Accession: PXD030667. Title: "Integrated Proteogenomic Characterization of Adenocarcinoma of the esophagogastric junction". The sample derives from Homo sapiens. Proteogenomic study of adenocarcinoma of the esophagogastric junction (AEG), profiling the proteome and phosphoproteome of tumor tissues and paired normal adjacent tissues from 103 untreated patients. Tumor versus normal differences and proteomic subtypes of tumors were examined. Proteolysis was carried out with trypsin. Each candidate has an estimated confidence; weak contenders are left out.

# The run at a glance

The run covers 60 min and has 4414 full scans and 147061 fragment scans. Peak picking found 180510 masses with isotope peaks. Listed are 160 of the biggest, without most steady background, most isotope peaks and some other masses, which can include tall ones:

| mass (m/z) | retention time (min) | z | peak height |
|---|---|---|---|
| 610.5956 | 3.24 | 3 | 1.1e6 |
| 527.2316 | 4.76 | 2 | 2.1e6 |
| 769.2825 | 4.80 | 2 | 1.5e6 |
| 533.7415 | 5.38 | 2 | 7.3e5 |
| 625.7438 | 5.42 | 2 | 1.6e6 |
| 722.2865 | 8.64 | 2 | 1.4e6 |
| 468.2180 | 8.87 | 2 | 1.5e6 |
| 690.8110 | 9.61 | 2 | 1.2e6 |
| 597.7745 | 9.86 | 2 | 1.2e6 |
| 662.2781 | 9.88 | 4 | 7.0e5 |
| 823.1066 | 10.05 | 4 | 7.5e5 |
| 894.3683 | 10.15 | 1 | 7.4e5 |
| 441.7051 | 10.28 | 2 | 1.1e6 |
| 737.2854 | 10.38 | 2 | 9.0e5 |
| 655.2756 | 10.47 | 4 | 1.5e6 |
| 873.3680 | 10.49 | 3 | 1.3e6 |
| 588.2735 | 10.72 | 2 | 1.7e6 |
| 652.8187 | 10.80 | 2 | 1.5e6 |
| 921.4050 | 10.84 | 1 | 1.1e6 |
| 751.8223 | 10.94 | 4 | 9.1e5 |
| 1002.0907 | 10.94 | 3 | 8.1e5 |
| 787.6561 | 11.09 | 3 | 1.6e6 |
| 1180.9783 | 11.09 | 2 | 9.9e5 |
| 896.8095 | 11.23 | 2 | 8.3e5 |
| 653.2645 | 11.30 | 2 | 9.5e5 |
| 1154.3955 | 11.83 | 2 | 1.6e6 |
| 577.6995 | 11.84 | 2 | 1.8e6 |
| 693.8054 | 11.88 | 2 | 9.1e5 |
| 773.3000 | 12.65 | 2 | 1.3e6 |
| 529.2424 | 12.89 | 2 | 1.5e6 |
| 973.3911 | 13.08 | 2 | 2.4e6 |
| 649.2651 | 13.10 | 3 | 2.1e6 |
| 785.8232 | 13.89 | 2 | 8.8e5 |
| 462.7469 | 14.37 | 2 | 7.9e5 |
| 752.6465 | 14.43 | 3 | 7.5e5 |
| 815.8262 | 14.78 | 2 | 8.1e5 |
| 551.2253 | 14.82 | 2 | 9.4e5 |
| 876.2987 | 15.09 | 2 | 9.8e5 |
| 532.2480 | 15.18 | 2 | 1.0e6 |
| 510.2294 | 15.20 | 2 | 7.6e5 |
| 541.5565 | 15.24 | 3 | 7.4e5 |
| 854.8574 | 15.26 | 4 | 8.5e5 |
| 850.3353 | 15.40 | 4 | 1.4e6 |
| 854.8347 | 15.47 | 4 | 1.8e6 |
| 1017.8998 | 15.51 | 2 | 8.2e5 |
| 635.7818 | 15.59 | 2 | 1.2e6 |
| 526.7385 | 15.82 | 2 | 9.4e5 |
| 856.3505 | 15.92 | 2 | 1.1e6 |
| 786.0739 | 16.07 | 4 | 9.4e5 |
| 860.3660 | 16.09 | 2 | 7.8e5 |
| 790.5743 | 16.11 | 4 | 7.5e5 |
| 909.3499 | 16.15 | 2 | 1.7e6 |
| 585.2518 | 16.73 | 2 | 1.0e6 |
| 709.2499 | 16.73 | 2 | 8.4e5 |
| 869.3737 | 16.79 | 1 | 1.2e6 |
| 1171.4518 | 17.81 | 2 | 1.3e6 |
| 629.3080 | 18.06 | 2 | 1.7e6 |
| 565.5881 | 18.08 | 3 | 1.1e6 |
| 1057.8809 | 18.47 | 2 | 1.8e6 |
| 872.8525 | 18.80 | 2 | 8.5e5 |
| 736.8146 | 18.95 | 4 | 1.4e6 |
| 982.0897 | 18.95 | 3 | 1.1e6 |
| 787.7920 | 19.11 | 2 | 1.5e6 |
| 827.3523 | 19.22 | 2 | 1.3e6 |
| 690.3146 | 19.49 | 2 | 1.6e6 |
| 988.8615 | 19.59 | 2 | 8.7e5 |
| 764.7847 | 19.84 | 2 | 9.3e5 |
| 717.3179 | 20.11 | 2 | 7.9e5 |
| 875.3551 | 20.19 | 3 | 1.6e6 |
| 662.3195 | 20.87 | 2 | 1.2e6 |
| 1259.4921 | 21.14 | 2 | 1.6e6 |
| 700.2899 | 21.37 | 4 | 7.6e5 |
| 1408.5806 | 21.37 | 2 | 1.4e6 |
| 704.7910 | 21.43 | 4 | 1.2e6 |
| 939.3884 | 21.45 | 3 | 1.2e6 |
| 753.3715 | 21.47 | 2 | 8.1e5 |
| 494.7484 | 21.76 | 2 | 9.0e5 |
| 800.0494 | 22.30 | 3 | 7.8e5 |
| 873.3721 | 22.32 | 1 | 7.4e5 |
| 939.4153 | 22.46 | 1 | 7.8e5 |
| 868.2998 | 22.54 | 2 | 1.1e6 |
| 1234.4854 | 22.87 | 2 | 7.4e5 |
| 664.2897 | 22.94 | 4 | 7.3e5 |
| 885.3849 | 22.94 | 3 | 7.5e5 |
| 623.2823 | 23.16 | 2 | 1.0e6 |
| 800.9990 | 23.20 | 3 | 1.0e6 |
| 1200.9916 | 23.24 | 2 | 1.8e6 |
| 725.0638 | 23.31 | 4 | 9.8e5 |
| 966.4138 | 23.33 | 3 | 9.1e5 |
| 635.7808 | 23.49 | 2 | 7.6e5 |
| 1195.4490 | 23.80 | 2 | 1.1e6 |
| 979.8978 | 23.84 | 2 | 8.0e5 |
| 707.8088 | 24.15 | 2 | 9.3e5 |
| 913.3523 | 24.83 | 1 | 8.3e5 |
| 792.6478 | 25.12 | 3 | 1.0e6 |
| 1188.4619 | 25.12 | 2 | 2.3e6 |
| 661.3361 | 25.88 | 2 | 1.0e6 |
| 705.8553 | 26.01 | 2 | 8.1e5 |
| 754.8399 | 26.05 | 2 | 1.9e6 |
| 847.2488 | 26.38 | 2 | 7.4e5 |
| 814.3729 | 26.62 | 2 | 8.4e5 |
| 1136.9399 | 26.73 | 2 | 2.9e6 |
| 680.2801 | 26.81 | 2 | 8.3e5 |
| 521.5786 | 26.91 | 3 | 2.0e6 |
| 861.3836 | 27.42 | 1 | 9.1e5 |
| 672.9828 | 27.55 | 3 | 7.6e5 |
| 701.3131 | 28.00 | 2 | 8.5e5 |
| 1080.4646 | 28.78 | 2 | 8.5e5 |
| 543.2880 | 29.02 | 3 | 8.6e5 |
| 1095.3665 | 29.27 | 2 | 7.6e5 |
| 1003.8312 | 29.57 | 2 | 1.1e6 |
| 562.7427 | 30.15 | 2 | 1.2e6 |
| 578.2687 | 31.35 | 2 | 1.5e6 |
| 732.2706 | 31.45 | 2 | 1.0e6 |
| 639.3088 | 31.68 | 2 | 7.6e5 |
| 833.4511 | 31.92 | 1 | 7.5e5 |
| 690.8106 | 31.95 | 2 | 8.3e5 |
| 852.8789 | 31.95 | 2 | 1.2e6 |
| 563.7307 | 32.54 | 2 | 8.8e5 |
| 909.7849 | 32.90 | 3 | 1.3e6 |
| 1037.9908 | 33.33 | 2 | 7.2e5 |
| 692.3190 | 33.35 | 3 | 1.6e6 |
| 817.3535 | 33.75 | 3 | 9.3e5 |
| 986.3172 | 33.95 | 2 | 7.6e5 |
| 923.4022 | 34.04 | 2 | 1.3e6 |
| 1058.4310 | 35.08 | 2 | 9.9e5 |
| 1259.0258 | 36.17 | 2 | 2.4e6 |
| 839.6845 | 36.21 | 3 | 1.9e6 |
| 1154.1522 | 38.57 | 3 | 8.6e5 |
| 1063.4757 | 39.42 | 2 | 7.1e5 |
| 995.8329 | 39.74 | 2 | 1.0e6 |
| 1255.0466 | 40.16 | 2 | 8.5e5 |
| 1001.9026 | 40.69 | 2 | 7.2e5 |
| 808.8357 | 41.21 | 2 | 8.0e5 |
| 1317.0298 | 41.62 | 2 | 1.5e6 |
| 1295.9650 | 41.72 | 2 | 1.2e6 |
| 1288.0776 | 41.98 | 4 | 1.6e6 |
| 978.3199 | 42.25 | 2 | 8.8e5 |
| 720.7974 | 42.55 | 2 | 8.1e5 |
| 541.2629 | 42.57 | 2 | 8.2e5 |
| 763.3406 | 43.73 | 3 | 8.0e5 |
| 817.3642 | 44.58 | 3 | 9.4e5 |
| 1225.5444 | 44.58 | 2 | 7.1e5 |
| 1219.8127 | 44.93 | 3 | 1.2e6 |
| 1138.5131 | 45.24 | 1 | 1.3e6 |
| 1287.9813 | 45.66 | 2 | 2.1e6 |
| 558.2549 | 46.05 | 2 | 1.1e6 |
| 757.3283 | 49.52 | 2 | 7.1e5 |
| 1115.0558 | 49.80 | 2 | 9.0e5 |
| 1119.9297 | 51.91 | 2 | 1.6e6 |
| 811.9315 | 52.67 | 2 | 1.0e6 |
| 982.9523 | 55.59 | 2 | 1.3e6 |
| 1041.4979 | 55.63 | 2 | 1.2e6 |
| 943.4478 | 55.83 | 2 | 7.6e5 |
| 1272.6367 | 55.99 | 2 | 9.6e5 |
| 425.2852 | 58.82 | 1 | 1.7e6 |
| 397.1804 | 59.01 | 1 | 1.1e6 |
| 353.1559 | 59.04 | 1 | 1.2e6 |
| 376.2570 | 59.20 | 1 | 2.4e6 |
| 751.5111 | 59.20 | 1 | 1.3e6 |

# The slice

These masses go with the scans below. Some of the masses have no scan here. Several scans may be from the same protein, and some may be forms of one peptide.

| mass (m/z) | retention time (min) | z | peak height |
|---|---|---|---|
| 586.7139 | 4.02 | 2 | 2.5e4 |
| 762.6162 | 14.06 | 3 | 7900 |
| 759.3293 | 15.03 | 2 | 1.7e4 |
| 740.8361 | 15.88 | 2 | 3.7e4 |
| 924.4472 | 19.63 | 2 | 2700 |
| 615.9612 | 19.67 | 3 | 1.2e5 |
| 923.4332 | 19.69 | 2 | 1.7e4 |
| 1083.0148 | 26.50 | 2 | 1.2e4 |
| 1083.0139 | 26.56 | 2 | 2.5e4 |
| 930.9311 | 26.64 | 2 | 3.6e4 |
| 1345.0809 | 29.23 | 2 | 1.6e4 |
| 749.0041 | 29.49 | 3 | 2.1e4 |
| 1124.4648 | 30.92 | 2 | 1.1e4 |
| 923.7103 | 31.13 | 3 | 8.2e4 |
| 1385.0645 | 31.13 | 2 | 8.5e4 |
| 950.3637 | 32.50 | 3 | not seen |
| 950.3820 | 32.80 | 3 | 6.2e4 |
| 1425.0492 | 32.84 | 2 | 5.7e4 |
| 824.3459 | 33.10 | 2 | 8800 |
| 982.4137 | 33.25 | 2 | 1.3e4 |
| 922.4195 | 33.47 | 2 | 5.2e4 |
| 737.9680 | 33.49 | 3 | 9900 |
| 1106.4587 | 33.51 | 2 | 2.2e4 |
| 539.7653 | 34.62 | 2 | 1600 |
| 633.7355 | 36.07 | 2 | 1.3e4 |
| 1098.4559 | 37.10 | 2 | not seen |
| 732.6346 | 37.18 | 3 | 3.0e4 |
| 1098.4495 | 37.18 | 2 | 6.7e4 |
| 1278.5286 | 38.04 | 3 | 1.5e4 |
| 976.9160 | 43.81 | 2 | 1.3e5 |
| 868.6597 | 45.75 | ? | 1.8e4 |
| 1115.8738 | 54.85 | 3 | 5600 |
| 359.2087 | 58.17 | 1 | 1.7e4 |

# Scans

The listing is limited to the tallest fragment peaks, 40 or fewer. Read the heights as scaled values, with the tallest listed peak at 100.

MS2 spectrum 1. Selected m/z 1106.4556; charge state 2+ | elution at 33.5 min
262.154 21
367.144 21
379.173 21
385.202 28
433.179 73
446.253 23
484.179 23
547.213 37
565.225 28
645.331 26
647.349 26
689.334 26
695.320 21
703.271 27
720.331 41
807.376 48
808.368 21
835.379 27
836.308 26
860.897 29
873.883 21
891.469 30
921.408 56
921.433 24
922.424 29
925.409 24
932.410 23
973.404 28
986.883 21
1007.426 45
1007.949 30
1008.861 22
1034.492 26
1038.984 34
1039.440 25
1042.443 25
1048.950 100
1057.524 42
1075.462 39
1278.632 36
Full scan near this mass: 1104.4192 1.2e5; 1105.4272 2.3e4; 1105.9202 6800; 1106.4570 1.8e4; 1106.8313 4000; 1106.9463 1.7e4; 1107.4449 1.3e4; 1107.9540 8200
Fragment annotation: 262.15 is y2, 720.33 is y6, 807.38 is y7, 921.41 is y8, 1034.49 is y9, 1278.63 is y11, 565.23 is b5, 973.40 is y17-H2O++, 433.18 is b4-H2O, 547.21 is b5-H2O, 836.31 is b8-H3PO4
Hits: {"TM(+15.99)TTNSS(+79.97)DPFLNSGTYHSR": "tentative", "TM(+15.99)TTNS(+79.97)SDPFLNSGTYHSR": "speculative", "T(+79.97)M(+15.99)TTNSSDPFLNSGTYHSR": "speculative"}
These differ only in where the modification sits.
Source protein: Transcriptional coactivator YAP1 (YAP1, P46937)

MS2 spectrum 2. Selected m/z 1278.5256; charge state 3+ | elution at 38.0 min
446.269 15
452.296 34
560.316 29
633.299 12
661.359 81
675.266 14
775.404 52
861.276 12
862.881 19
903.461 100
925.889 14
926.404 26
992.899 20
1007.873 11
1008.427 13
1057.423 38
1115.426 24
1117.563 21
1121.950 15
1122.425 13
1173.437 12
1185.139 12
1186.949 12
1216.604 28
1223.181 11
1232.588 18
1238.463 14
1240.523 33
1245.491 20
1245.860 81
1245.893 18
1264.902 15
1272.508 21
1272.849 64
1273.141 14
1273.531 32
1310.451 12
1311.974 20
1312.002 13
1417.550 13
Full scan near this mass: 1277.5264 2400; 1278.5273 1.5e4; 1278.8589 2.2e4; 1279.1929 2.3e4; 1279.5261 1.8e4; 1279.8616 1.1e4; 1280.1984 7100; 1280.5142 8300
Fragment annotation: 446.27 is y4, 560.32 is y5, 661.36 is y6, 775.40 is y7, 903.46 is y8, 1117.56 is y10, 1121.95 is y19++, 1245.49 is y31+++, 452.30 is b4, 1232.59 is b10, 992.90 is b16++, 1057.42 is b17++, 1417.55 is y24-H3PO4++, 1008.43 is b17-H3PO4++, 1245.86 is prec-H3PO4+++, 1272.51 is prec-H2O+++, 1272.85 is prec-NH3+++
Hits: {"VPVRPPQQYS(+79.97)DDEDDYEDDEEDDVQNTNSALR": "fair", "VPVRPPQQY(+79.97)SDDEDDYEDDEEDDVQNTNSALR": "speculative", "VPVRPPQQYSDDEDDY(+79.97)EDDEEDDVQNTNSALR": "speculative"}
These differ only in where the modification sits.
Source protein: Ubiquitin carboxyl-terminal hydrolase BAP1 (BAP1, Q92560)

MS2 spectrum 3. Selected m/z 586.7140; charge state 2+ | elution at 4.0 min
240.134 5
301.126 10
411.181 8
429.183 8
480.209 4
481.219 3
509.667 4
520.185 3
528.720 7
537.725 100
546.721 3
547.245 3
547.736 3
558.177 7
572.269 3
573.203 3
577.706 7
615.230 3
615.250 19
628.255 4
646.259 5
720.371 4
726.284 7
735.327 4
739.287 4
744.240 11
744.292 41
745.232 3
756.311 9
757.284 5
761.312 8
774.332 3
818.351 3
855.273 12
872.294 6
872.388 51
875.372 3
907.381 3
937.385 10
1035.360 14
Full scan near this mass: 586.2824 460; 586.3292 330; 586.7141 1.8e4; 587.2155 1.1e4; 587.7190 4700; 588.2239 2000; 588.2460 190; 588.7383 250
Fragment annotation: 558.18 is y4, 744.24 is y6, 872.29 is y7, 1035.36 is y8, 301.13 is b2, 429.18 is b3, 615.25 is b5, 744.29 is b6, 872.39 is b7, 520.19 is b8++, 646.26 is y6-H3PO4, 774.33 is y7-H3PO4, 855.27 is y7-NH3, 937.39 is y8-H3PO4, 509.67 is y8-NH3++, 411.18 is b3-H2O, 726.28 is b6-H2O, 537.73 is prec-H3PO4++, 577.71 is prec-H2O++
Hits: {"HYQGEEKS(+79.97)D": "firm"}
Source protein: General transcription factor IIF subunit 2 (GTF2F2, P13984)

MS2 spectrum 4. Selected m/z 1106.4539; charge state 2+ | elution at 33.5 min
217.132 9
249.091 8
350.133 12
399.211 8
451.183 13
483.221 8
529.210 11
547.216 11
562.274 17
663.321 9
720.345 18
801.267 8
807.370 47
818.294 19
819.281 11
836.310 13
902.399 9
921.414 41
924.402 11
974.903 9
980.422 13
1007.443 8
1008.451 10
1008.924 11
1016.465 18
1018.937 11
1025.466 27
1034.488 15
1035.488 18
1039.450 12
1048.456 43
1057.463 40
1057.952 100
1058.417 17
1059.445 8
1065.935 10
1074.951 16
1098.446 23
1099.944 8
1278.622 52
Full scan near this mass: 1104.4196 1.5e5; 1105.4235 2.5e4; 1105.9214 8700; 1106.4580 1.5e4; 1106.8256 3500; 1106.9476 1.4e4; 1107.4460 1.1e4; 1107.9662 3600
Fragment annotation: 399.21 is y3, 562.27 is y4, 663.32 is y5, 720.35 is y6, 807.37 is y7, 921.41 is y8, 1034.49 is y9, 1278.62 is y11, 249.09 is b2, 350.13 is b3, 451.18 is b4, 547.22 is b5-H2O, 836.31 is b8-H3PO4, 1057.46 is prec-H3PO4++, 1035.49 is y9 isotope
Hits: {"TM(+15.99)TTNSS(+79.97)DPFLNSGTYHSR": "tentative", "TM(+15.99)TTNS(+79.97)SDPFLNSGTYHSR": "speculative", "TM(+15.99)TT(+79.97)NSSDPFLNSGTYHSR": "speculative"}
These differ only in where the modification sits.
Source protein: Transcriptional coactivator YAP1 (YAP1, P46937)

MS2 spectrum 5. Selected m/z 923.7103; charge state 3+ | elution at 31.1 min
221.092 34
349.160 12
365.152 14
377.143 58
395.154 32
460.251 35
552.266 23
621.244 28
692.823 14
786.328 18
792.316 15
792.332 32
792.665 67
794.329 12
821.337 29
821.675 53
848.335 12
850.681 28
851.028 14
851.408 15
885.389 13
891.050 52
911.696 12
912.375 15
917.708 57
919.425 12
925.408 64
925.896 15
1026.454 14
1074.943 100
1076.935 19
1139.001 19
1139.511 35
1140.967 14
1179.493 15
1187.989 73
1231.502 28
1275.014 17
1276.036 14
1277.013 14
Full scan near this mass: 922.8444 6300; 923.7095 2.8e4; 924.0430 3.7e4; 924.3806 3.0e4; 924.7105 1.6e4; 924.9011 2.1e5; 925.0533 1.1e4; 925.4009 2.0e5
Fragment annotation: 460.25 is y4, 848.34 is y15++, 912.38 is y16++, 1074.94 is y19++, 1187.99 is y21++, 1231.50 is y22++, 821.34 is y22+++, 1275.01 is y23++, 221.09 is b2, 395.15 is b4, 621.24 is b6, 1139.00 is y21-H3PO4++, 1179.49 is y21-NH3++, 377.14 is b4-H2O, 891.05 is prec-H3PO4+++, 917.71 is prec-H2O+++, 552.27 is int PEPDI, 821.68 is y22+++ isotope, 1139.51 is y21-H3PO4++ isotope
Hits: {"GYSSPEPDIQDSSGS(+79.97)EAQS(+79.97)VKPSTR": "speculative", "GYSSPEPDIQDS(+79.97)SGSEAQS(+79.97)VKPSTR": "speculative", "GYSSPEPDIQDSS(+79.97)GSEAQS(+79.97)VKPSTR": "speculative", "GYSSPEPDIQDS(+79.97)SGS(+79.97)EAQSVKPSTR": "speculative"}
These differ only in where the modification sits.
Source protein: Oxysterol-binding protein-related protein 8 (OSBPL8, Q9BZF1), if the peptide is right

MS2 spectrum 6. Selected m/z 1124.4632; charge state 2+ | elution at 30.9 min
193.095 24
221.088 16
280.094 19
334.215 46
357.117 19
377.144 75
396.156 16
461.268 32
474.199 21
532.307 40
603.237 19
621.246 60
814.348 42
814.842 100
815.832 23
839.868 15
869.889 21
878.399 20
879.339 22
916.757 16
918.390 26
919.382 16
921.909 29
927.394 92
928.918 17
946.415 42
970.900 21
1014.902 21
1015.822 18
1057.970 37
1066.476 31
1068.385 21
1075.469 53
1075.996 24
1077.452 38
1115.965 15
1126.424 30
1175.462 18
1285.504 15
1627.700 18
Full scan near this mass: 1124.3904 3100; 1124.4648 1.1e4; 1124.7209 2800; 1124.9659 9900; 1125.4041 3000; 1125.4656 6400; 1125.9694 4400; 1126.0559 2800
Fragment annotation: 461.27 is y4, 532.31 is y5, 1627.70 is y15, 814.35 is y15++, 927.39 is y17++, 970.90 is y18++, 221.09 is b2, 621.25 is b6, 946.42 is b9, 1285.50 is y12-NH3, 878.40 is y17-H3PO4++, 918.39 is y17-H2O++, 921.91 is y18-H3PO4++, 377.14 is b4-H2O, 474.20 is b5-H2O, 603.24 is b6-H2O, 193.10 is a2, 1075.47 is prec-H3PO4++, 1115.97 is prec-NH3++
Hits: {"GYSSPEPDIQDS(+79.97)SGSEAQSVK": "tentative", "GYSSPEPDIQDSS(+79.97)GSEAQSVK": "speculative", "GYSSPEPDIQDSSGS(+79.97)EAQSVK": "speculative"}
These differ only in where the modification sits.
Source protein: Oxysterol-binding protein-related protein 8 (OSBPL8, Q9BZF1)

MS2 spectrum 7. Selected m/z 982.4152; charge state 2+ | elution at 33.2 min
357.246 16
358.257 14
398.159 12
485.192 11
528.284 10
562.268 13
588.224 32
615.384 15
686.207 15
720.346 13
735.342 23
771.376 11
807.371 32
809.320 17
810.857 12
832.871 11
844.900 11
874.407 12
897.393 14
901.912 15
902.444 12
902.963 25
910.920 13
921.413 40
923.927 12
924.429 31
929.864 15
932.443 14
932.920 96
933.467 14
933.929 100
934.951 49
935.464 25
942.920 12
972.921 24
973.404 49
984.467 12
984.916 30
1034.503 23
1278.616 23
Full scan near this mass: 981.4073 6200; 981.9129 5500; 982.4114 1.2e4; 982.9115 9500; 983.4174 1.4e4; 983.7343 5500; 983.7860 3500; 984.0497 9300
Fragment annotation: 562.27 is y4, 720.35 is y6, 807.37 is y7, 921.41 is y8, 1034.50 is y9, 1278.62 is y11, 686.21 is b6, 588.22 is b6-H3PO4, 973.40 is prec-H2O++
Hits: {"TTNSS(+79.97)DPFLNSGTYHSR": "speculative", "TTNS(+79.97)SDPFLNSGTYHSR": "speculative", "TT(+79.97)NSSDPFLNSGTYHSR": "speculative", "T(+79.97)TNSSDPFLNSGTYHSR": "speculative"}
These differ only in where the modification sits.
Source protein: Transcriptional coactivator YAP1 (YAP1, P46937)

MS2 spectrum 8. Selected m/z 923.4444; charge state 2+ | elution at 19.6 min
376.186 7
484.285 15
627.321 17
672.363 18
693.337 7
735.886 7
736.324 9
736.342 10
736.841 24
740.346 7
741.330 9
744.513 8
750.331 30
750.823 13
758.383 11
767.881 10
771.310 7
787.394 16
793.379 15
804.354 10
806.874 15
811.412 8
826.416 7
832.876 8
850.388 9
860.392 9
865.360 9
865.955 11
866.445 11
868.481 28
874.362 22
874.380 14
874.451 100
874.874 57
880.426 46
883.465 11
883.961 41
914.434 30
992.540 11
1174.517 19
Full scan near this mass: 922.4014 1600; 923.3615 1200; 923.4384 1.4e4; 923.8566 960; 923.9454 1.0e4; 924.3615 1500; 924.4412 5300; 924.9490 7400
Fragment annotation: 484.29 is y4, 672.36 is y6, 868.48 is y8, 787.39 is y14++, 627.32 is b6, 1174.52 is b11, 750.33 is b14++, 806.87 is b15++, 850.39 is b16++, 880.43 is b9-H3PO4, 741.33 is b14-H2O++, 874.45 is prec-H3PO4++, 914.43 is prec-H2O++
Hits: {"SANPTRPSS(+79.97)PVTSHISK": "good"}
Source protein: Ubiquitin carboxyl-terminal hydrolase BAP1 (BAP1, Q92560)

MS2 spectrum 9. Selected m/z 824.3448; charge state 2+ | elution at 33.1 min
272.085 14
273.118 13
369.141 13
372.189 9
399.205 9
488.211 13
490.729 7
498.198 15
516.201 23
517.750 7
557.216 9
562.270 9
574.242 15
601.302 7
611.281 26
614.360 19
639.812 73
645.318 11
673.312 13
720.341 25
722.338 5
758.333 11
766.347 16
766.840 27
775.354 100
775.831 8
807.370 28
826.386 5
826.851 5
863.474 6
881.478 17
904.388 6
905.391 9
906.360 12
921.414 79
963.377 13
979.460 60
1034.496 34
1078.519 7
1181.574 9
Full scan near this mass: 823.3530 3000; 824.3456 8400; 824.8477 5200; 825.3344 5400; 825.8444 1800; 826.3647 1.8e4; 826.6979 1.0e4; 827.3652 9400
Fragment annotation: 399.21 is y3, 562.27 is y4, 720.34 is y6, 807.37 is y7, 921.41 is y8, 1034.50 is y9, 517.75 is y9++, 1181.57 is y10, 639.81 is y11++, 904.39 is y8-NH3, 272.09 is b3-H3PO4, 369.14 is b4-H3PO4, 516.20 is b5-H3PO4, 775.35 is prec-H3PO4++, 372.19 is int LNSG
Hits: {"SS(+79.97)DPFLNSGTYHSR": "fair", "S(+79.97)SDPFLNSGTYHSR": "speculative"}
These differ only in where the modification sits.
Source protein: Transcriptional coactivator YAP1 (YAP1, P46937)

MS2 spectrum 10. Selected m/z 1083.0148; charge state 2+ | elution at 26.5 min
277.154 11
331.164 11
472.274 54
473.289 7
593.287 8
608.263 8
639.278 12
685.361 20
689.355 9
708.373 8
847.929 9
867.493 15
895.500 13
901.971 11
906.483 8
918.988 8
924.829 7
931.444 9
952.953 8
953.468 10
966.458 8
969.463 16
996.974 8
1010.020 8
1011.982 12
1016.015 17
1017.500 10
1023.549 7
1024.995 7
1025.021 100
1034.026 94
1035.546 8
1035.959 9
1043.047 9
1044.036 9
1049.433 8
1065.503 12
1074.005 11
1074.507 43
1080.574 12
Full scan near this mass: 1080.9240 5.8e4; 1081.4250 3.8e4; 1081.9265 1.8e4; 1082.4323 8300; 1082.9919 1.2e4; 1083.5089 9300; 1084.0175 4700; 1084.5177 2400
Fragment annotation: 472.27 is y4, 639.28 is y5, 685.36 is b7, 895.50 is b9, 1023.55 is b10, 1080.57 is b11, 1034.03 is prec-H3PO4++, 1074.01 is prec-H2O++, 1074.51 is prec-NH3++
Hits: {"GSSPSIRPIQGSQGSSS(+79.97)PVEK": "fair", "GSSPSIRPIQGS(+79.97)QGSSSPVEK": "speculative", "GSSPSIRPIQGSQGS(+79.97)SSPVEK": "speculative", "GSSPSIRPIQGSQGSS(+79.97)SPVEK": "speculative"}
These differ only in where the modification sits.
Source protein: Ubiquitin carboxyl-terminal hydrolase BAP1 (BAP1, Q92560)

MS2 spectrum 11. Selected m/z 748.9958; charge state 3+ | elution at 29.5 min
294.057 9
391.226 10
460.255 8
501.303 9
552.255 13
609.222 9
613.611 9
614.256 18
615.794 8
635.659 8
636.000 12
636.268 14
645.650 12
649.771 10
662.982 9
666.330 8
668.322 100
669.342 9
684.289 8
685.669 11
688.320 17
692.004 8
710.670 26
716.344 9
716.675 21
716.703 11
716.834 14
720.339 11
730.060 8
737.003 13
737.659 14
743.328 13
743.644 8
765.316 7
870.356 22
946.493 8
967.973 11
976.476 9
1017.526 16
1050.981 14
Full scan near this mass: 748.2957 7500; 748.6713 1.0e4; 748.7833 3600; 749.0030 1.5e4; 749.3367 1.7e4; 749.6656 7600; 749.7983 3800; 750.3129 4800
Fragment annotation: 870.36 is y8, 1050.98 is y19++, 609.22 is b6, 765.32 is b7, 552.26 is b10++, 688.32 is b13++, 716.83 is b14++, 716.34 is prec-H3PO4+++, 743.33 is prec-NH3+++, 716.68 is prec-H3PO4+++ isotope
Hits: {"GSS(+79.97)PSIRPIQGSQGSSS(+79.97)PVEK": "tentative", "GSSPS(+79.97)IRPIQGSQGSSS(+79.97)PVEK": "speculative", "GSS(+79.97)PSIRPIQGSQGSS(+79.97)SPVEK": "speculative", "GS(+79.97)SPSIRPIQGSQGSSS(+79.97)PVEK": "speculative"}
These differ only in where the modification sits.
Source protein: Ubiquitin carboxyl-terminal hydrolase BAP1 (BAP1, Q92560), if the peptide is right

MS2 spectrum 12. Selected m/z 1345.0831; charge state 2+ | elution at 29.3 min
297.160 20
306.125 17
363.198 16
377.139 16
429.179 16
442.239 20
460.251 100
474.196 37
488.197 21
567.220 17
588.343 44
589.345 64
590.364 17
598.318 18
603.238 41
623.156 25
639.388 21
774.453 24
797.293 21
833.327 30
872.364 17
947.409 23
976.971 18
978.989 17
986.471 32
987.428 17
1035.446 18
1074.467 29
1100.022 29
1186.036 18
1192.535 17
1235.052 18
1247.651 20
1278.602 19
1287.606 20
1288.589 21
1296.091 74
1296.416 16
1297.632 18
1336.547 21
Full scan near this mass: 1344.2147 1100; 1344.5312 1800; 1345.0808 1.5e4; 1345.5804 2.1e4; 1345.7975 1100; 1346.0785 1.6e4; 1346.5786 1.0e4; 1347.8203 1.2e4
Fragment annotation: 363.20 is y3, 460.25 is y4, 588.34 is y5, 774.45 is y7, 872.36 is y16++, 1235.05 is y23++, 833.33 is b8, 1074.47 is b10, 442.24 is y4-H2O, 1186.04 is y23-H3PO4++, 377.14 is b4-H2O, 474.20 is b5-H2O, 603.24 is b6-H2O, 1296.09 is prec-H3PO4++, 1336.55 is prec-NH3++
Hits: {"GYSSPEPDIQDSSGS(+79.97)EAQSVKPSTR": "tentative", "GYSSPEPDIQDS(+79.97)SGSEAQSVKPSTR": "speculative", "GYSSPEPDIQDSSGSEAQS(+79.97)VKPSTR": "speculative", "GYSSPEPDIQDSS(+79.97)GSEAQSVKPSTR": "speculative"}
These differ only in where the modification sits.
Source protein: Oxysterol-binding protein-related protein 8 (OSBPL8, Q9BZF1)

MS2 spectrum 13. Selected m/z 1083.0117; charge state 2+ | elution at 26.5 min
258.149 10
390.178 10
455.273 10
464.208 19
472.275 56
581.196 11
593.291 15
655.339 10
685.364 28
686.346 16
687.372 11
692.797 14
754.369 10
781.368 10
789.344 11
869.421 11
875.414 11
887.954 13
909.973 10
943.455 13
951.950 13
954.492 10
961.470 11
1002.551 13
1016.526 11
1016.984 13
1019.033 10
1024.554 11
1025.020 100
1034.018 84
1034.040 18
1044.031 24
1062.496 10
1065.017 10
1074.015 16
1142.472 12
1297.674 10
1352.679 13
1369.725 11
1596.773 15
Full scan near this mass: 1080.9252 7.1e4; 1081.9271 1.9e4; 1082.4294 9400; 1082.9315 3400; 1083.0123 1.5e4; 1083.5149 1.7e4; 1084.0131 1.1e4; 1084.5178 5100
Fragment annotation: 472.28 is y4, 1142.47 is y11, 875.41 is y16++, 685.36 is b7, 1352.68 is b14, 258.15 is y2-H2O, 1034.02 is prec-H3PO4++, 1074.02 is prec-H2O++
Hits: {"GSSPSIRPIQGSQGSSS(+79.97)PVEK": "fair", "GSSPSIRPIQGSQGSS(+79.97)SPVEK": "speculative", "GSSPSIRPIQGSQGS(+79.97)SSPVEK": "speculative"}
These differ only in where the modification sits.
Source protein: Ubiquitin carboxyl-terminal hydrolase BAP1 (BAP1, Q92560)

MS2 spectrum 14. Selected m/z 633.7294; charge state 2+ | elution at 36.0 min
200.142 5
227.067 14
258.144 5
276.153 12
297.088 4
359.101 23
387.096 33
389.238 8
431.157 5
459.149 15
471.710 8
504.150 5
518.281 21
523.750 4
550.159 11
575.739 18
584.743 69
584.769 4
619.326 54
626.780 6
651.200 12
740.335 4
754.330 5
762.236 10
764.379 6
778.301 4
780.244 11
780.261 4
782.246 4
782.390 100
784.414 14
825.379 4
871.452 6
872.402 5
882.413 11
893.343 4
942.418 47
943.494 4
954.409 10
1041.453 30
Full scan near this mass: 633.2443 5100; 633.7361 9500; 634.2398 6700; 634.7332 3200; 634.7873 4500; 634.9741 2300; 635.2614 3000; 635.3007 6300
Fragment annotation: 276.15 is y2, 389.24 is y3, 518.28 is y4, 619.33 is y5, 782.39 is y6, 942.42 is y7, 471.71 is y7++, 258.14 is y2-H2O, 764.38 is y6-H2O, 227.07 is b2-H3PO4, 387.10 is b3-H3PO4, 550.16 is b4-H3PO4, 651.20 is b5-H3PO4, 780.24 is b6-H3PO4, 584.74 is prec-H3PO4++
Hits: {"(+42.01)-S(+79.97)DC(+57.02)YTELEK": "firm"}
Source protein: Protein S100-A16 (S100A16, Q96FQ6)

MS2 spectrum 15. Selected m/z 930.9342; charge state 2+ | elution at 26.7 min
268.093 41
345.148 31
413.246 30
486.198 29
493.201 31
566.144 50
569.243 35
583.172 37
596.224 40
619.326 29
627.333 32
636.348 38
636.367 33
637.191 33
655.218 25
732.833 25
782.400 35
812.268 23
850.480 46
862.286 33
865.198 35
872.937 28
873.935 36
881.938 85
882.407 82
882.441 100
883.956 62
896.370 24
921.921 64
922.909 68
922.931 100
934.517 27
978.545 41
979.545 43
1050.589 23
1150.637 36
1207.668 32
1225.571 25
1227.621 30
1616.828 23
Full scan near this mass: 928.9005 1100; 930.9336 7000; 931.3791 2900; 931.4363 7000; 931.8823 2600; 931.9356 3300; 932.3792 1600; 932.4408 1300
Fragment annotation: 636.35 is y5, 850.48 is y7, 978.55 is y9, 1150.64 is y11, 1207.67 is y12, 583.17 is b5, 812.27 is b8, 619.33 is y5-NH3, 782.40 is y16-H3PO4++, 566.14 is b5-NH3, 637.19 is b6-NH3, 881.94 is prec-H3PO4++, 921.92 is prec-H2O++, 882.44 is prec-H3PO4++ isotope, 979.55 is y9 isotope
Hits: {"QAS(+79.97)TDAGTAGALTPQHVR": "tentative", "QAST(+79.97)DAGTAGALTPQHVR": "speculative"}
These differ only in where the modification sits.
Source protein: Transcriptional coactivator YAP1 (YAP1, P46937)

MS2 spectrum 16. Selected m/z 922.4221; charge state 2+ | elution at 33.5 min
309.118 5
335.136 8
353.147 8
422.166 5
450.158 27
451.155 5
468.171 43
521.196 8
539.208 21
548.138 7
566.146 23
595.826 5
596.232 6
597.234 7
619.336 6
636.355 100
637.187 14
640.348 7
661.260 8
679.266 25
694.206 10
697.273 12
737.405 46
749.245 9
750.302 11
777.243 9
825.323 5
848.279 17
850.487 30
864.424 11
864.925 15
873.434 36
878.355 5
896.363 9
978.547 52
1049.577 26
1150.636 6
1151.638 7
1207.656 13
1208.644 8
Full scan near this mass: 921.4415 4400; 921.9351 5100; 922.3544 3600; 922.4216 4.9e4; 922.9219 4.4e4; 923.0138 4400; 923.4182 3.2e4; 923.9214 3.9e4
Fragment annotation: 636.36 is y5, 737.41 is y6, 850.49 is y7, 978.55 is y9, 1049.58 is y10, 1150.64 is y11, 1207.66 is y12, 566.15 is b5, 637.19 is b6, 694.21 is b7, 619.34 is y5-NH3, 595.83 is y12-NH3++, 353.15 is b4-H3PO4, 468.17 is b5-H3PO4, 548.14 is b5-H2O, 539.21 is b6-H3PO4, 596.23 is b7-H3PO4, 697.27 is b8-H3PO4, 777.24 is b8-H2O, 848.28 is b9-H2O, 825.32 is b10-H3PO4, 896.36 is b11-H3PO4, 873.43 is prec-H3PO4++, 1151.64 is y11 isotope
Hits: {"(-17.03)-QAS(+79.97)TDAGTAGALTPQHVR": "fair", "(-17.03)-QAST(+79.97)DAGTAGALTPQHVR": "speculative"}
These differ only in where the modification sits.
Source protein: Transcriptional coactivator YAP1 (YAP1, P46937)

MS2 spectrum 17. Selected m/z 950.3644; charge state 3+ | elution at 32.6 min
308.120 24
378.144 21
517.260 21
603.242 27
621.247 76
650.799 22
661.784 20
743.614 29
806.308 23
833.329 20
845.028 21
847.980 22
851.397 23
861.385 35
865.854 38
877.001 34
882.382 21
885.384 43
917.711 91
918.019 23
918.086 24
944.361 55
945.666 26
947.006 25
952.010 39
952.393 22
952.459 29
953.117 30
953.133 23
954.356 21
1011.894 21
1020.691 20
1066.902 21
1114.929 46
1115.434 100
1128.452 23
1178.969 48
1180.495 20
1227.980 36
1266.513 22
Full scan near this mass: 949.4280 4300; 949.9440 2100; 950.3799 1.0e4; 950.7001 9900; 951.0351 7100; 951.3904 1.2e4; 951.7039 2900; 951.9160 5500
Fragment annotation: 1114.93 is y19++, 1227.98 is y21++, 877.00 is y23+++, 308.12 is b3, 621.25 is b6, 833.33 is b8, 1178.97 is y21-H3PO4++, 603.24 is b6-H2O, 917.71 is prec-H3PO4+++, 944.36 is prec-H2O+++, 1115.43 is y19++ isotope
Hits: {"GYSSPEPDIQDS(+79.97)SGS(+79.97)EAQS(+79.97)VKPSTR": "speculative", "GYSSPEPDIQDSS(+79.97)GS(+79.97)EAQS(+79.97)VKPSTR": "speculative", "GYSSPEPDIQDSSGS(+79.97)EAQS(+79.97)VKPS(+79.97)TR": "speculative", "GYSSPEPDIQDS(+79.97)S(+79.97)GSEAQS(+79.97)VKPSTR": "speculative"}
These differ only in where the modification sits.
Source protein: Oxysterol-binding protein-related protein 8 (OSBPL8, Q9BZF1), if the peptide is right

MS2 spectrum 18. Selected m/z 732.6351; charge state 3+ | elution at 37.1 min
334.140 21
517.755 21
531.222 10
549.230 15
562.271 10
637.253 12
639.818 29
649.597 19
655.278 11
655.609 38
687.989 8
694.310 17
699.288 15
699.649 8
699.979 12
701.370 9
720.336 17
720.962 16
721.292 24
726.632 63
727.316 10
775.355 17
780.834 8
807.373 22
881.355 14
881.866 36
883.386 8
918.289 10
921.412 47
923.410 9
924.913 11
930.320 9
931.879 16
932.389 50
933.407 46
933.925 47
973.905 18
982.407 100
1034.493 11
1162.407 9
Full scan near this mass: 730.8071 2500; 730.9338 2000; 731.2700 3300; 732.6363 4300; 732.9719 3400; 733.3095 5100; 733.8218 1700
Fragment annotation: 562.27 is y4, 720.34 is y6, 807.37 is y7, 921.41 is y8, 1034.49 is y9, 517.76 is y9++, 639.82 is y11++, 780.83 is y13++, 881.36 is y15++, 931.88 is y16++, 982.41 is y17++, 655.28 is y17+++, 334.14 is b3, 549.23 is b5, 918.29 is b8, 1162.41 is b10, 775.36 is y14-H3PO4++, 933.41 is y17-H3PO4++, 973.91 is y17-NH3++, 531.22 is b5-H2O, 699.98 is prec-H3PO4+++, 726.63 is prec-H2O+++
Hits: {"TMTTNSS(+79.97)DPFLNSGTYHSR": "fair", "TMTTNS(+79.97)SDPFLNSGTYHSR": "speculative"}
These differ only in where the modification sits.
Source protein: Transcriptional coactivator YAP1 (YAP1, P46937)

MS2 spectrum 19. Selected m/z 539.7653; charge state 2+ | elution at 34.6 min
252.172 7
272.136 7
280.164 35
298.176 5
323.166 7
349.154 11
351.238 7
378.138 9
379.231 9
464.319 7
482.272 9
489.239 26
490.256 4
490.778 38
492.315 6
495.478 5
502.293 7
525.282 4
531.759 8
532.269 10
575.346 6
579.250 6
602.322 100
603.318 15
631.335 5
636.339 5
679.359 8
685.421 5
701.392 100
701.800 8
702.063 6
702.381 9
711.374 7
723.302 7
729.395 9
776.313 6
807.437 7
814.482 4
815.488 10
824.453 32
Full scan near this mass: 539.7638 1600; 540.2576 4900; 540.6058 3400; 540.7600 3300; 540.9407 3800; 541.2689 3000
Fragment annotation: 489.24 is y4, 602.32 is y5, 701.39 is y6, 814.48 is y7, 378.14 is b3, 272.14 is y2-NH3, 280.16 is b3-H3PO4, 379.23 is b4-H3PO4, 492.32 is b5-H3PO4, 490.78 is prec-H3PO4++
Hits: {"S(+79.97)PLVLEANR": "firm"}
Source protein: Ubiquitin carboxyl-terminal hydrolase BAP1 (BAP1, Q92560)

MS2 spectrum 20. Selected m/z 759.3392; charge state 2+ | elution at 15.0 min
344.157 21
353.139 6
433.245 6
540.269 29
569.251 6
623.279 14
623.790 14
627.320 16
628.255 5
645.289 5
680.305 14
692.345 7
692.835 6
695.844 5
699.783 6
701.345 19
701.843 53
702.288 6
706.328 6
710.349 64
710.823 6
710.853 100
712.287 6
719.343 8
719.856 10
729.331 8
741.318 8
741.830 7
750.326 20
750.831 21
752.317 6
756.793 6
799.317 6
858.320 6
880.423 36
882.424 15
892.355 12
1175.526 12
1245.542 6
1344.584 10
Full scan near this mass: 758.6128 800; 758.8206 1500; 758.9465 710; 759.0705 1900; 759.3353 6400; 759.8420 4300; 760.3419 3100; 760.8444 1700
Against scan 8, this peptide measures about 328.21 Da lighter. Shared peaks include that scan's b6. Moved by the same mass, divided by the ion's charge: that scan's y6 to 344.16 (y3 here), y8 to 540.27 (y5 here), y14++ to 623.28 (y11++ here).
Fragment annotation: 344.16 is y3, 540.27 is y5, 1245.54 is y11, 623.28 is y11++, 680.31 is y12++, 627.32 is b6, 353.14 is b4-NH3, 880.42 is b9-H3PO4, 1344.58 is b13-H2O, 710.35 is prec-H3PO4++, 750.33 is prec-H2O++, 750.83 is prec-NH3++, 710.85 is prec-H3PO4++ isotope
Hits: {"SANPTRPSS(+79.97)PVTSH": "fair", "SANPTRPS(+79.97)SPVTSH": "speculative"}
These differ only in where the modification sits.
Source protein: Ubiquitin carboxyl-terminal hydrolase BAP1 (BAP1, Q92560), if the peptide is right

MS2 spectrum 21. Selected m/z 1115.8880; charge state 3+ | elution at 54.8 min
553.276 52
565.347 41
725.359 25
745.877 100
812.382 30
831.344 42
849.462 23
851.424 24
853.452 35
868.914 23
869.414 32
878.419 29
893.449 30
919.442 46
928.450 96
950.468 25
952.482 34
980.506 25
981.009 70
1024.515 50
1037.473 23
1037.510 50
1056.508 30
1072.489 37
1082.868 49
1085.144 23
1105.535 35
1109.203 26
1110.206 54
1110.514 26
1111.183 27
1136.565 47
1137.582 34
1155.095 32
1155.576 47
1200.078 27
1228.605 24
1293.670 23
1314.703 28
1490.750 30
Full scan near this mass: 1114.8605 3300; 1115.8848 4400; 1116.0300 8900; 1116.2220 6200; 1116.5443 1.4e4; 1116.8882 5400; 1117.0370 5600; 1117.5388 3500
Fragment annotation: 553.28 is y5, 725.36 is y7, 893.45 is y9, 950.47 is y10, 1037.51 is y11, 1136.57 is y12, 1490.75 is y16, 745.88 is y16++, 980.51 is y21++, 1137.58 is y25++, 1314.70 is y28++, 831.34 is b8, 1072.49 is b10, 928.45 is b19++, 1105.54 is b23++, 1155.10 is b24++, 812.38 is b17-H2O++, 868.91 is b18-H2O++, 869.41 is b18-NH3++, 919.44 is b19-H2O++, 1110.21 is prec-NH3+++
Hits: {"AHSS(+79.97)PASLQLGAVSPGTLTPTGVVSGPAATPTAQH": "tentative", "AHS(+79.97)SPASLQLGAVSPGTLTPTGVVSGPAATPTAQH": "speculative", "AHSSPAS(+79.97)LQLGAVSPGTLTPTGVVSGPAATPTAQH": "speculative"}
These differ only in where the modification sits.
Source protein: Transcriptional coactivator YAP1 (YAP1, P46937)

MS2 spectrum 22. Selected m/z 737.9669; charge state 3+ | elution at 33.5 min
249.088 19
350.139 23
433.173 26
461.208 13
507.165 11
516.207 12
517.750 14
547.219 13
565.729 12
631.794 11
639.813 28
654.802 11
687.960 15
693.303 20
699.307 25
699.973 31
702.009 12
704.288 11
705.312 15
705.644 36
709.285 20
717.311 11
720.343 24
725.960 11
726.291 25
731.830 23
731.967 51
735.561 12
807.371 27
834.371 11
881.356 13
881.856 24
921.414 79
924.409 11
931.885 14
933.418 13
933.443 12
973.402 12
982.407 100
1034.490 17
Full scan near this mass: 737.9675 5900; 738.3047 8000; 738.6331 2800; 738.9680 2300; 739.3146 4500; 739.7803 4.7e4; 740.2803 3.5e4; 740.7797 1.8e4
Fragment annotation: 720.34 is y6, 807.37 is y7, 921.41 is y8, 461.21 is y8++, 1034.49 is y9, 517.75 is y9++, 639.81 is y11++, 881.36 is y15++, 931.89 is y16++, 982.41 is y17++, 704.29 is y18+++, 249.09 is b2, 350.14 is b3, 731.83 is y13-H3PO4++, 933.42 is y17-H3PO4++, 973.40 is y17-H2O++, 433.17 is b4-H2O, 547.22 is b5-H2O, 705.31 is prec-H3PO4+++, 731.97 is prec-H2O+++, 705.64 is prec-H3PO4+++ isotope, 881.86 is y15++ isotope
Hits: {"TM(+15.99)TTNSS(+79.97)DPFLNSGTYHSR": "good", "TM(+15.99)TTNS(+79.97)SDPFLNSGTYHSR": "speculative"}
These differ only in where the modification sits.
Source protein: Transcriptional coactivator YAP1 (YAP1, P46937)

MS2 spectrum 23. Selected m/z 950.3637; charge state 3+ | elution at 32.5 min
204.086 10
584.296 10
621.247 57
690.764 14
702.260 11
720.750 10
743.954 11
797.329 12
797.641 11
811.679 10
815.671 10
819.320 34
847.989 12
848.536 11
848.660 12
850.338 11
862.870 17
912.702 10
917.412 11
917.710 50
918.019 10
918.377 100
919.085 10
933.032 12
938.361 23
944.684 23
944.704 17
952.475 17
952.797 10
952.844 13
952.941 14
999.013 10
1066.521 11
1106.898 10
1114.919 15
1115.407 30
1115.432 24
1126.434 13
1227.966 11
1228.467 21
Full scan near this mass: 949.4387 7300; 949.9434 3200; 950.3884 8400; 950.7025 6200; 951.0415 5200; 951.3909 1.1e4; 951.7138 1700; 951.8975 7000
Fragment annotation: nothing assigned
Hits: unidentified

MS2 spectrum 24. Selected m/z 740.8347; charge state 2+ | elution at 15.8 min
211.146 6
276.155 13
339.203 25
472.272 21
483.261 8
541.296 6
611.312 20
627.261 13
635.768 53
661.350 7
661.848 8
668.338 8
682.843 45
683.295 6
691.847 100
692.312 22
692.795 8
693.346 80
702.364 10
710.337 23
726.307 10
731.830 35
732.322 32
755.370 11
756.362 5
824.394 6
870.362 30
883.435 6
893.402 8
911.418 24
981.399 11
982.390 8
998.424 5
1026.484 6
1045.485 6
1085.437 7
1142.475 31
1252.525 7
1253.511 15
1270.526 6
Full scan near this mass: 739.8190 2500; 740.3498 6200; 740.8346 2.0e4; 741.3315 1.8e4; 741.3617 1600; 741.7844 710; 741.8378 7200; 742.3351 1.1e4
Fragment annotation: 276.16 is y2, 472.27 is y4, 726.31 is y6, 870.36 is y8, 998.42 is y9, 1085.44 is y10, 1142.48 is y11, 1270.53 is y12, 635.77 is y12++, 692.31 is y13++, 211.15 is b2, 339.20 is b3, 483.26 is b5, 611.31 is b6, 668.34 is b7, 755.37 is b8, 541.30 is y5-H3PO4, 981.40 is y9-NH3, 1252.53 is y12-H2O, 1253.51 is y12-NH3, 627.26 is y12-NH3++, 683.30 is y13-H2O++, 824.39 is b9-H2O, 911.42 is b10-H3PO4, 691.85 is prec-H3PO4++, 731.83 is prec-H2O++, 732.32 is prec-NH3++
Hits: {"PIQGSQGSSS(+79.97)PVEK": "good", "PIQGSQGSS(+79.97)SPVEK": "speculative"}
These differ only in where the modification sits.
Source protein: Ubiquitin carboxyl-terminal hydrolase BAP1 (BAP1, Q92560)

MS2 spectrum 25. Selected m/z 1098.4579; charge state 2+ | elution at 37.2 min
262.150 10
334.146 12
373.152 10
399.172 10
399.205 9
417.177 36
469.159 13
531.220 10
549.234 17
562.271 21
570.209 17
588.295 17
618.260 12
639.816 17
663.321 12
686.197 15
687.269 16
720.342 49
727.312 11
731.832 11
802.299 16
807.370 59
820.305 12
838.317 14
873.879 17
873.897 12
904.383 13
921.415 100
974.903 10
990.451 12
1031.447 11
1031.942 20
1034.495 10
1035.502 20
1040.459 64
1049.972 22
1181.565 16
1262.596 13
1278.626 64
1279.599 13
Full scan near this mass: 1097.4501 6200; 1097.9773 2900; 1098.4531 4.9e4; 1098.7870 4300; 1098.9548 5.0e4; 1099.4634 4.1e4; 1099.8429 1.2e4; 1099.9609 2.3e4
Compared with scan 22, this peptide measures about 15.98 Da lighter. Shared peaks include scan 22's y6, y7, y8, y9 and y11++.
Fragment annotation: 262.15 is y2, 399.21 is y3, 562.27 is y4, 663.32 is y5, 720.34 is y6, 807.37 is y7, 921.42 is y8, 1034.50 is y9, 1181.57 is y10, 1278.63 is y11, 639.82 is y11++, 334.15 is b3, 549.23 is b5, 904.38 is y8-NH3, 731.83 is y13-H3PO4++, 417.18 is b4-H2O, 531.22 is b5-H2O, 618.26 is b6-H2O, 820.31 is b8-H3PO4
Hits: {"TMTTNSS(+79.97)DPFLNSGTYHSR": "fair", "TMTTNS(+79.97)SDPFLNSGTYHSR": "speculative"}
These differ only in where the modification sits.
Source protein: Transcriptional coactivator YAP1 (YAP1, P46937)

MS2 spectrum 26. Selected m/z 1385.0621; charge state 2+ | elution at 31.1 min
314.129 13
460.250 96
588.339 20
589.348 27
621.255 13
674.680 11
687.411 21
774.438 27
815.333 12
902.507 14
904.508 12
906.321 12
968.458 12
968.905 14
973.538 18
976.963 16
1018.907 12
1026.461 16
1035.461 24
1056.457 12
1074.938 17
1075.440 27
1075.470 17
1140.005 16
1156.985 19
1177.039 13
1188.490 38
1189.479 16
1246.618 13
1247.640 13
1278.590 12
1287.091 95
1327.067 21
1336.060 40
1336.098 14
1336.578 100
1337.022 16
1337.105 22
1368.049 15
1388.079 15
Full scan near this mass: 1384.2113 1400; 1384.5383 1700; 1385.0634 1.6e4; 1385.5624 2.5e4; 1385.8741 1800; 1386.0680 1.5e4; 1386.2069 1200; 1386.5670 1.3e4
Fragment annotation: 460.25 is y4, 588.34 is y5, 687.41 is y6, 774.44 is y7, 902.51 is y8, 973.54 is y9, 1246.62 is y12, 968.91 is y17++, 1074.94 is y19++, 621.26 is b6, 1189.48 is b11, 815.33 is b8-H2O, 1056.46 is b10-H2O, 1336.10 is prec-H3PO4++, 1075.44 is y19++ isotope
Hits: {"GYSSPEPDIQDS(+79.97)S(+79.97)GSEAQSVKPSTR": "fair", "GYSSPEPDIQDS(+79.97)SGS(+79.97)EAQSVKPSTR": "speculative", "GYSSPEPDIQDSS(+79.97)GS(+79.97)EAQSVKPSTR": "speculative"}
These differ only in where the modification sits.
Source protein: Oxysterol-binding protein-related protein 8 (OSBPL8, Q9BZF1)

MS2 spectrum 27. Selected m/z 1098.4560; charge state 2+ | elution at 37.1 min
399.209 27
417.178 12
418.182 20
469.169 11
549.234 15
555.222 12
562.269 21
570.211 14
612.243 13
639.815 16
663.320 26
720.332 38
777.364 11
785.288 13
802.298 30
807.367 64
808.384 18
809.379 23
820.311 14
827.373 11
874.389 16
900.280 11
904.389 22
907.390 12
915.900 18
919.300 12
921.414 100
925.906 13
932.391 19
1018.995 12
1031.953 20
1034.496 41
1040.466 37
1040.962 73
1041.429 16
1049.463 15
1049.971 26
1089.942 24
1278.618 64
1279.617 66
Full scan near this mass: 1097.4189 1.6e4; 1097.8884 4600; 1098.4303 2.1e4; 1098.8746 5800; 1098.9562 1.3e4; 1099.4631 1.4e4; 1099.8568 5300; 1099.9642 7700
Fragment annotation: 399.21 is y3, 562.27 is y4, 663.32 is y5, 720.33 is y6, 807.37 is y7, 921.41 is y8, 1034.50 is y9, 1278.62 is y11, 639.82 is y11++, 549.23 is b5, 904.39 is y8-NH3, 417.18 is b4-H2O, 820.31 is b8-H3PO4, 900.28 is b8-H2O, 1049.46 is prec-H3PO4++, 1089.94 is prec-NH3++, 1049.97 is prec-H3PO4++ isotope, 1279.62 is y11 isotope
Hits: {"TMTTNSS(+79.97)DPFLNSGTYHSR": "tentative", "TMTTNS(+79.97)SDPFLNSGTYHSR": "tentative", "TMTT(+79.97)NSSDPFLNSGTYHSR": "speculative"}
These differ only in where the modification sits.
Source protein: Transcriptional coactivator YAP1 (YAP1, P46937)

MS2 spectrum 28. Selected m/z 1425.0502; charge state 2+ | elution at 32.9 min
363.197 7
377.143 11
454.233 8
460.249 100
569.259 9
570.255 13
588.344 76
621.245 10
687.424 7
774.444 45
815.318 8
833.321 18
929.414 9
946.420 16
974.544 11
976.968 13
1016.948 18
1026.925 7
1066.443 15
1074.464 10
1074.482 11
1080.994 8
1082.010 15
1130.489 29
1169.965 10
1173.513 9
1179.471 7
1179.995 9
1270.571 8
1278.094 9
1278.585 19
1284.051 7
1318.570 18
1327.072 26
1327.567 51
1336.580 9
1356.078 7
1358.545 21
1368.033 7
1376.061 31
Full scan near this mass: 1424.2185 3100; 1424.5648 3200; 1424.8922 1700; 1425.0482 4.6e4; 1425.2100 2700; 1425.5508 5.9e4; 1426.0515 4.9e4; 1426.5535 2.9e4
Fragment annotation: 363.20 is y3, 460.25 is y4, 588.34 is y5, 687.42 is y6, 774.44 is y7, 1179.47 is y20++, 621.25 is b6, 833.32 is b8, 946.42 is b9, 1074.48 is b10, 377.14 is b4-H2O, 815.32 is b8-H2O, 1376.06 is prec-H3PO4++, 569.26 is int PDIQD
Hits: {"GYSSPEPDIQDS(+79.97)S(+79.97)GS(+79.97)EAQSVKPSTR": "fair", "GYSSPEPDIQDS(+79.97)SGS(+79.97)EAQS(+79.97)VKPSTR": "speculative"}
These differ only in where the modification sits.
Source protein: Oxysterol-binding protein-related protein 8 (OSBPL8, Q9BZF1), if the peptide is right

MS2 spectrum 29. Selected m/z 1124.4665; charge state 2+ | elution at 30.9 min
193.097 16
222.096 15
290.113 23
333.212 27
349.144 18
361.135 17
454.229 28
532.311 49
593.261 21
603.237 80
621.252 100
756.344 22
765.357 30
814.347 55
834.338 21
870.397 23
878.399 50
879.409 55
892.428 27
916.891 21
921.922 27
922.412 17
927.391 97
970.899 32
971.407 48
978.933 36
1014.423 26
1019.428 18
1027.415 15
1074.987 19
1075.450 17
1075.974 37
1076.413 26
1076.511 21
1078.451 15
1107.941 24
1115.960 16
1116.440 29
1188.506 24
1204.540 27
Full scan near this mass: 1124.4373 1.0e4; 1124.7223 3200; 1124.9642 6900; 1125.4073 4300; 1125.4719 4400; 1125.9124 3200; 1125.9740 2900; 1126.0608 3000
Fragment annotation: 333.21 is y3, 532.31 is y5, 892.43 is y9, 814.35 is y15++, 927.39 is y17++, 970.90 is y18++, 1014.42 is y19++, 621.25 is b6, 1204.54 is y12-H3PO4, 765.36 is y15-H3PO4++, 878.40 is y17-H3PO4++, 921.92 is y18-H3PO4++, 290.11 is b3-H2O, 603.24 is b6-H2O, 193.10 is a2, 1115.96 is prec-NH3++, 361.14 is int SGSE, 454.23 is int PDIQ, 971.41 is y18++ isotope
Hits: {"GYSSPEPDIQDS(+79.97)SGSEAQSVK": "fair", "GYSSPEPDIQDSS(+79.97)GSEAQSVK": "speculative", "GYSSPEPDIQDSSGS(+79.97)EAQSVK": "speculative"}
These differ only in where the modification sits.
Source protein: Oxysterol-binding protein-related protein 8 (OSBPL8, Q9BZF1)

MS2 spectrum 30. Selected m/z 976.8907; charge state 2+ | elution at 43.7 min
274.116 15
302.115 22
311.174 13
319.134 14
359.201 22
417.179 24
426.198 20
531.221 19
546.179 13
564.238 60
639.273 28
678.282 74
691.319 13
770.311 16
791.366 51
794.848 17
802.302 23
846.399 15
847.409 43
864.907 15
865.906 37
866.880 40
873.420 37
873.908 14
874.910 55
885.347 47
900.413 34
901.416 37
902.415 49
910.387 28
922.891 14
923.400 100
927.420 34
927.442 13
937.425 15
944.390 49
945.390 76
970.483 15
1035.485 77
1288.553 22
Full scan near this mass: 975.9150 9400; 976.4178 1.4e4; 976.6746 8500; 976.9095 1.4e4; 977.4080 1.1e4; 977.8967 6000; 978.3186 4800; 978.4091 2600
Fragment annotation: 564.24 is y5, 678.28 is y6, 791.37 is y7, 1035.49 is y9, 417.18 is b4-H2O, 531.22 is b5-H2O
Hits: {"TMTTNSS(+79.97)DPFLNSGTYH": "tentative", "TMTTNS(+79.97)SDPFLNSGTYH": "speculative", "TMTT(+79.97)NSSDPFLNSGTYH": "speculative", "TMT(+79.97)TNSSDPFLNSGTYH": "speculative"}
These differ only in where the modification sits.
Source protein: Transcriptional coactivator YAP1 (YAP1, P46937)

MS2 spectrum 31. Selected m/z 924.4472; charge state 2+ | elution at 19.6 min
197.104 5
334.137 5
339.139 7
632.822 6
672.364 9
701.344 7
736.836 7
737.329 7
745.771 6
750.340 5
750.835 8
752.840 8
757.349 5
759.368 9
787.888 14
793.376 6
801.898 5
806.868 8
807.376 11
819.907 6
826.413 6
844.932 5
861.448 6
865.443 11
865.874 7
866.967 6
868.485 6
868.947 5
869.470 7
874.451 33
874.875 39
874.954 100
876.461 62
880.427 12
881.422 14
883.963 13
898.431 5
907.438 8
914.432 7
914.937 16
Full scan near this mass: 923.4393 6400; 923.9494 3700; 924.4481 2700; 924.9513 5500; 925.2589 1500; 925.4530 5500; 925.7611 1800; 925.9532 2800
Fragment annotation: 672.36 is y6, 868.49 is y8, 750.34 is b14++, 806.87 is b15++, 880.43 is b9-H3PO4, 632.82 is b13-H3PO4++, 701.34 is b14-H3PO4++, 874.45 is prec-H3PO4++, 914.43 is prec-H2O++, 914.94 is prec-NH3++, 807.38 is b15++ isotope, 874.95 is prec-H3PO4++ isotope
Hits: {"SANPTRPSS(+79.97)PVTSHISK as its M+2 isotope": "speculative", "S(+79.97)ANPTRPSSPVTSHISK as its M+2 isotope": "speculative", "SANPTRPS(+79.97)SPVTSHISK as its M+2 isotope": "speculative"}
These differ only in where the modification sits.
Source protein: Ubiquitin carboxyl-terminal hydrolase BAP1 (BAP1, Q92560), if the peptide is right

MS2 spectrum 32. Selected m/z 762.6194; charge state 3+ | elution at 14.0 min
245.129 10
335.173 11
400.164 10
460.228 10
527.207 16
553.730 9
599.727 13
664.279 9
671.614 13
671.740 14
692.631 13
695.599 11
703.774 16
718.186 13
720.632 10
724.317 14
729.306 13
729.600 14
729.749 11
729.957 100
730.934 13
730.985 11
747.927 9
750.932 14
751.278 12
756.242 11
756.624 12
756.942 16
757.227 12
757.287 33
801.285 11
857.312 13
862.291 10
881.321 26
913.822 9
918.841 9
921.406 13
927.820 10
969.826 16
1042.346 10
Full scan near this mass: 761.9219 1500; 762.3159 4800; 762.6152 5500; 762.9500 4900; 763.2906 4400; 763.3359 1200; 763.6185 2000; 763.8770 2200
Fragment annotation: 335.17 is y3, 913.82 is y15++, 599.73 is b10++, 862.29 is b14++, 969.83 is y16-NH3++, 400.16 is b7-H2O++, 729.96 is prec-H3PO4+++, 756.62 is prec-H2O+++, 756.94 is prec-NH3+++
Hits: {"SDKENDQEHDES(+79.97)DNEVMGK": "tentative"}
Source protein: Oxysterol-binding protein-related protein 8 (OSBPL8, Q9BZF1), if the peptide is right

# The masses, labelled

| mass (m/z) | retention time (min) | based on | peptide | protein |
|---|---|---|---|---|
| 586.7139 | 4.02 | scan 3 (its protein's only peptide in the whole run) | HYQGEEKS(+79.97)D | GTF2F2 (rests on one peptide) |
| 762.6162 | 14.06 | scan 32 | SDKENDQEHDES(+79.97)DNEVMGK (uncertain) | OSBPL8, if the peptide is right |
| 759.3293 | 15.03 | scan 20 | SANPTRPSS(+79.97)PVTSH (uncertain) | BAP1, if the peptide is right |
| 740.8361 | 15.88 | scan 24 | PIQGSQGSSS(+79.97)PVEK (site uncertain) | BAP1 |
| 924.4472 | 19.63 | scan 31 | SANPTRPSS(+79.97)PVTSHISK as its M+2 isotope (only a guess) | BAP1, if the peptide is right |
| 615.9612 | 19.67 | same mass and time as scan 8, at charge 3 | SANPTRPSS(+79.97)PVTSHISK | BAP1 |
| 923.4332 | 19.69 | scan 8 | SANPTRPSS(+79.97)PVTSHISK | BAP1 |
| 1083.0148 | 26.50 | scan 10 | GSSPSIRPIQGSQGSSS(+79.97)PVEK (site uncertain) | BAP1 |
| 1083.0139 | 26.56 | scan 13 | GSSPSIRPIQGSQGSSS(+79.97)PVEK (site uncertain) | BAP1 |
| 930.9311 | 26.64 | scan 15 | QAS(+79.97)TDAGTAGALTPQHVR (site uncertain) | YAP1 |
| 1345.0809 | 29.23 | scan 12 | GYSSPEPDIQDSSGS(+79.97)EAQSVKPSTR (site uncertain) | OSBPL8 |
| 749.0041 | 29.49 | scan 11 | GSS(+79.97)PSIRPIQGSQGSSS(+79.97)PVEK (only a guess) | BAP1, if the peptide is right |
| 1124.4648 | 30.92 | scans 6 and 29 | GYSSPEPDIQDS(+79.97)SGSEAQSVK (site uncertain) | OSBPL8 |
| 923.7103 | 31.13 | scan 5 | GYSSPEPDIQDSSGS(+79.97)EAQS(+79.97)VKPSTR (only a guess) | OSBPL8, if the peptide is right |
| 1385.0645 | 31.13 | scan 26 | GYSSPEPDIQDS(+79.97)S(+79.97)GSEAQSVKPSTR (site uncertain) | OSBPL8 |
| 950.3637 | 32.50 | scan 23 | no label | - |
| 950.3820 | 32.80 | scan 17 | GYSSPEPDIQDS(+79.97)SGS(+79.97)EAQS(+79.97)VKPSTR (only a guess) | OSBPL8, if the peptide is right |
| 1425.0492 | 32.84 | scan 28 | GYSSPEPDIQDS(+79.97)S(+79.97)GS(+79.97)EAQSVKPSTR (uncertain) | OSBPL8, if the peptide is right |
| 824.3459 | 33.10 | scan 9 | SS(+79.97)DPFLNSGTYHSR (site uncertain) | YAP1 |
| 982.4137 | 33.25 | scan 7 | TTNSS(+79.97)DPFLNSGTYHSR (site uncertain) | YAP1 |
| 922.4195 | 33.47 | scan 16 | (-17.03)-QAS(+79.97)TDAGTAGALTPQHVR (site uncertain) | YAP1 |
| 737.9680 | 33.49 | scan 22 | TM(+15.99)TTNSS(+79.97)DPFLNSGTYHSR (site uncertain) | YAP1 |
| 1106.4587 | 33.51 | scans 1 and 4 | TM(+15.99)TTNSS(+79.97)DPFLNSGTYHSR (site uncertain) | YAP1 |
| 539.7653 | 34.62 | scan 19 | S(+79.97)PLVLEANR | BAP1 |
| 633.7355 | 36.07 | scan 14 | (+42.01)-S(+79.97)DC(+57.02)YTELEK | S100A16 |
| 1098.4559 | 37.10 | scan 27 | TMTTNSS(+79.97)DPFLNSGTYHSR (site uncertain) | YAP1 |
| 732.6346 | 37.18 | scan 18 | TMTTNSS(+79.97)DPFLNSGTYHSR (site uncertain) | YAP1 |
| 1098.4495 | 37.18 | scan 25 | TMTTNSS(+79.97)DPFLNSGTYHSR (site uncertain) | YAP1 |
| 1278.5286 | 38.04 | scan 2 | VPVRPPQQYS(+79.97)DDEDDYEDDEEDDVQNTNSALR (site uncertain) | BAP1 |
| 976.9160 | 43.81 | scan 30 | TMTTNSS(+79.97)DPFLNSGTYH (site uncertain) | YAP1 |
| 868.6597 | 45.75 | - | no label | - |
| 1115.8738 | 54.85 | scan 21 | AHSS(+79.97)PASLQLGAVSPGTLTPTGVVSGPAATPTAQH (site uncertain) | YAP1 |
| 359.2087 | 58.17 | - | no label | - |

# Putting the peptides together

- Scans 1, 4, 7, 9, 15, 16, 18, 21, 22, 25, 27 and 30: 6 peptides of Transcriptional coactivator YAP1 (YAP1, P46937). These scans cover residues 107-159 and 376-394 of its 504 residues.
- Scans 2, 8, 10, 13, 19 and 24: 5 peptides of Ubiquitin carboxyl-terminal hydrolase BAP1 (BAP1, Q92560). These scans cover residues 292-300, 386-417, 513-529 and 581-601 of its 729 residues. Scans 11, 20 and 31 may belong here too.
- Scans 6, 12, 26 and 29: 2 peptides of Oxysterol-binding protein-related protein 8 (OSBPL8, Q9BZF1). These scans cover residues 796-820 of its 889 residues. Scans 5, 17, 28 and 32 may belong here too.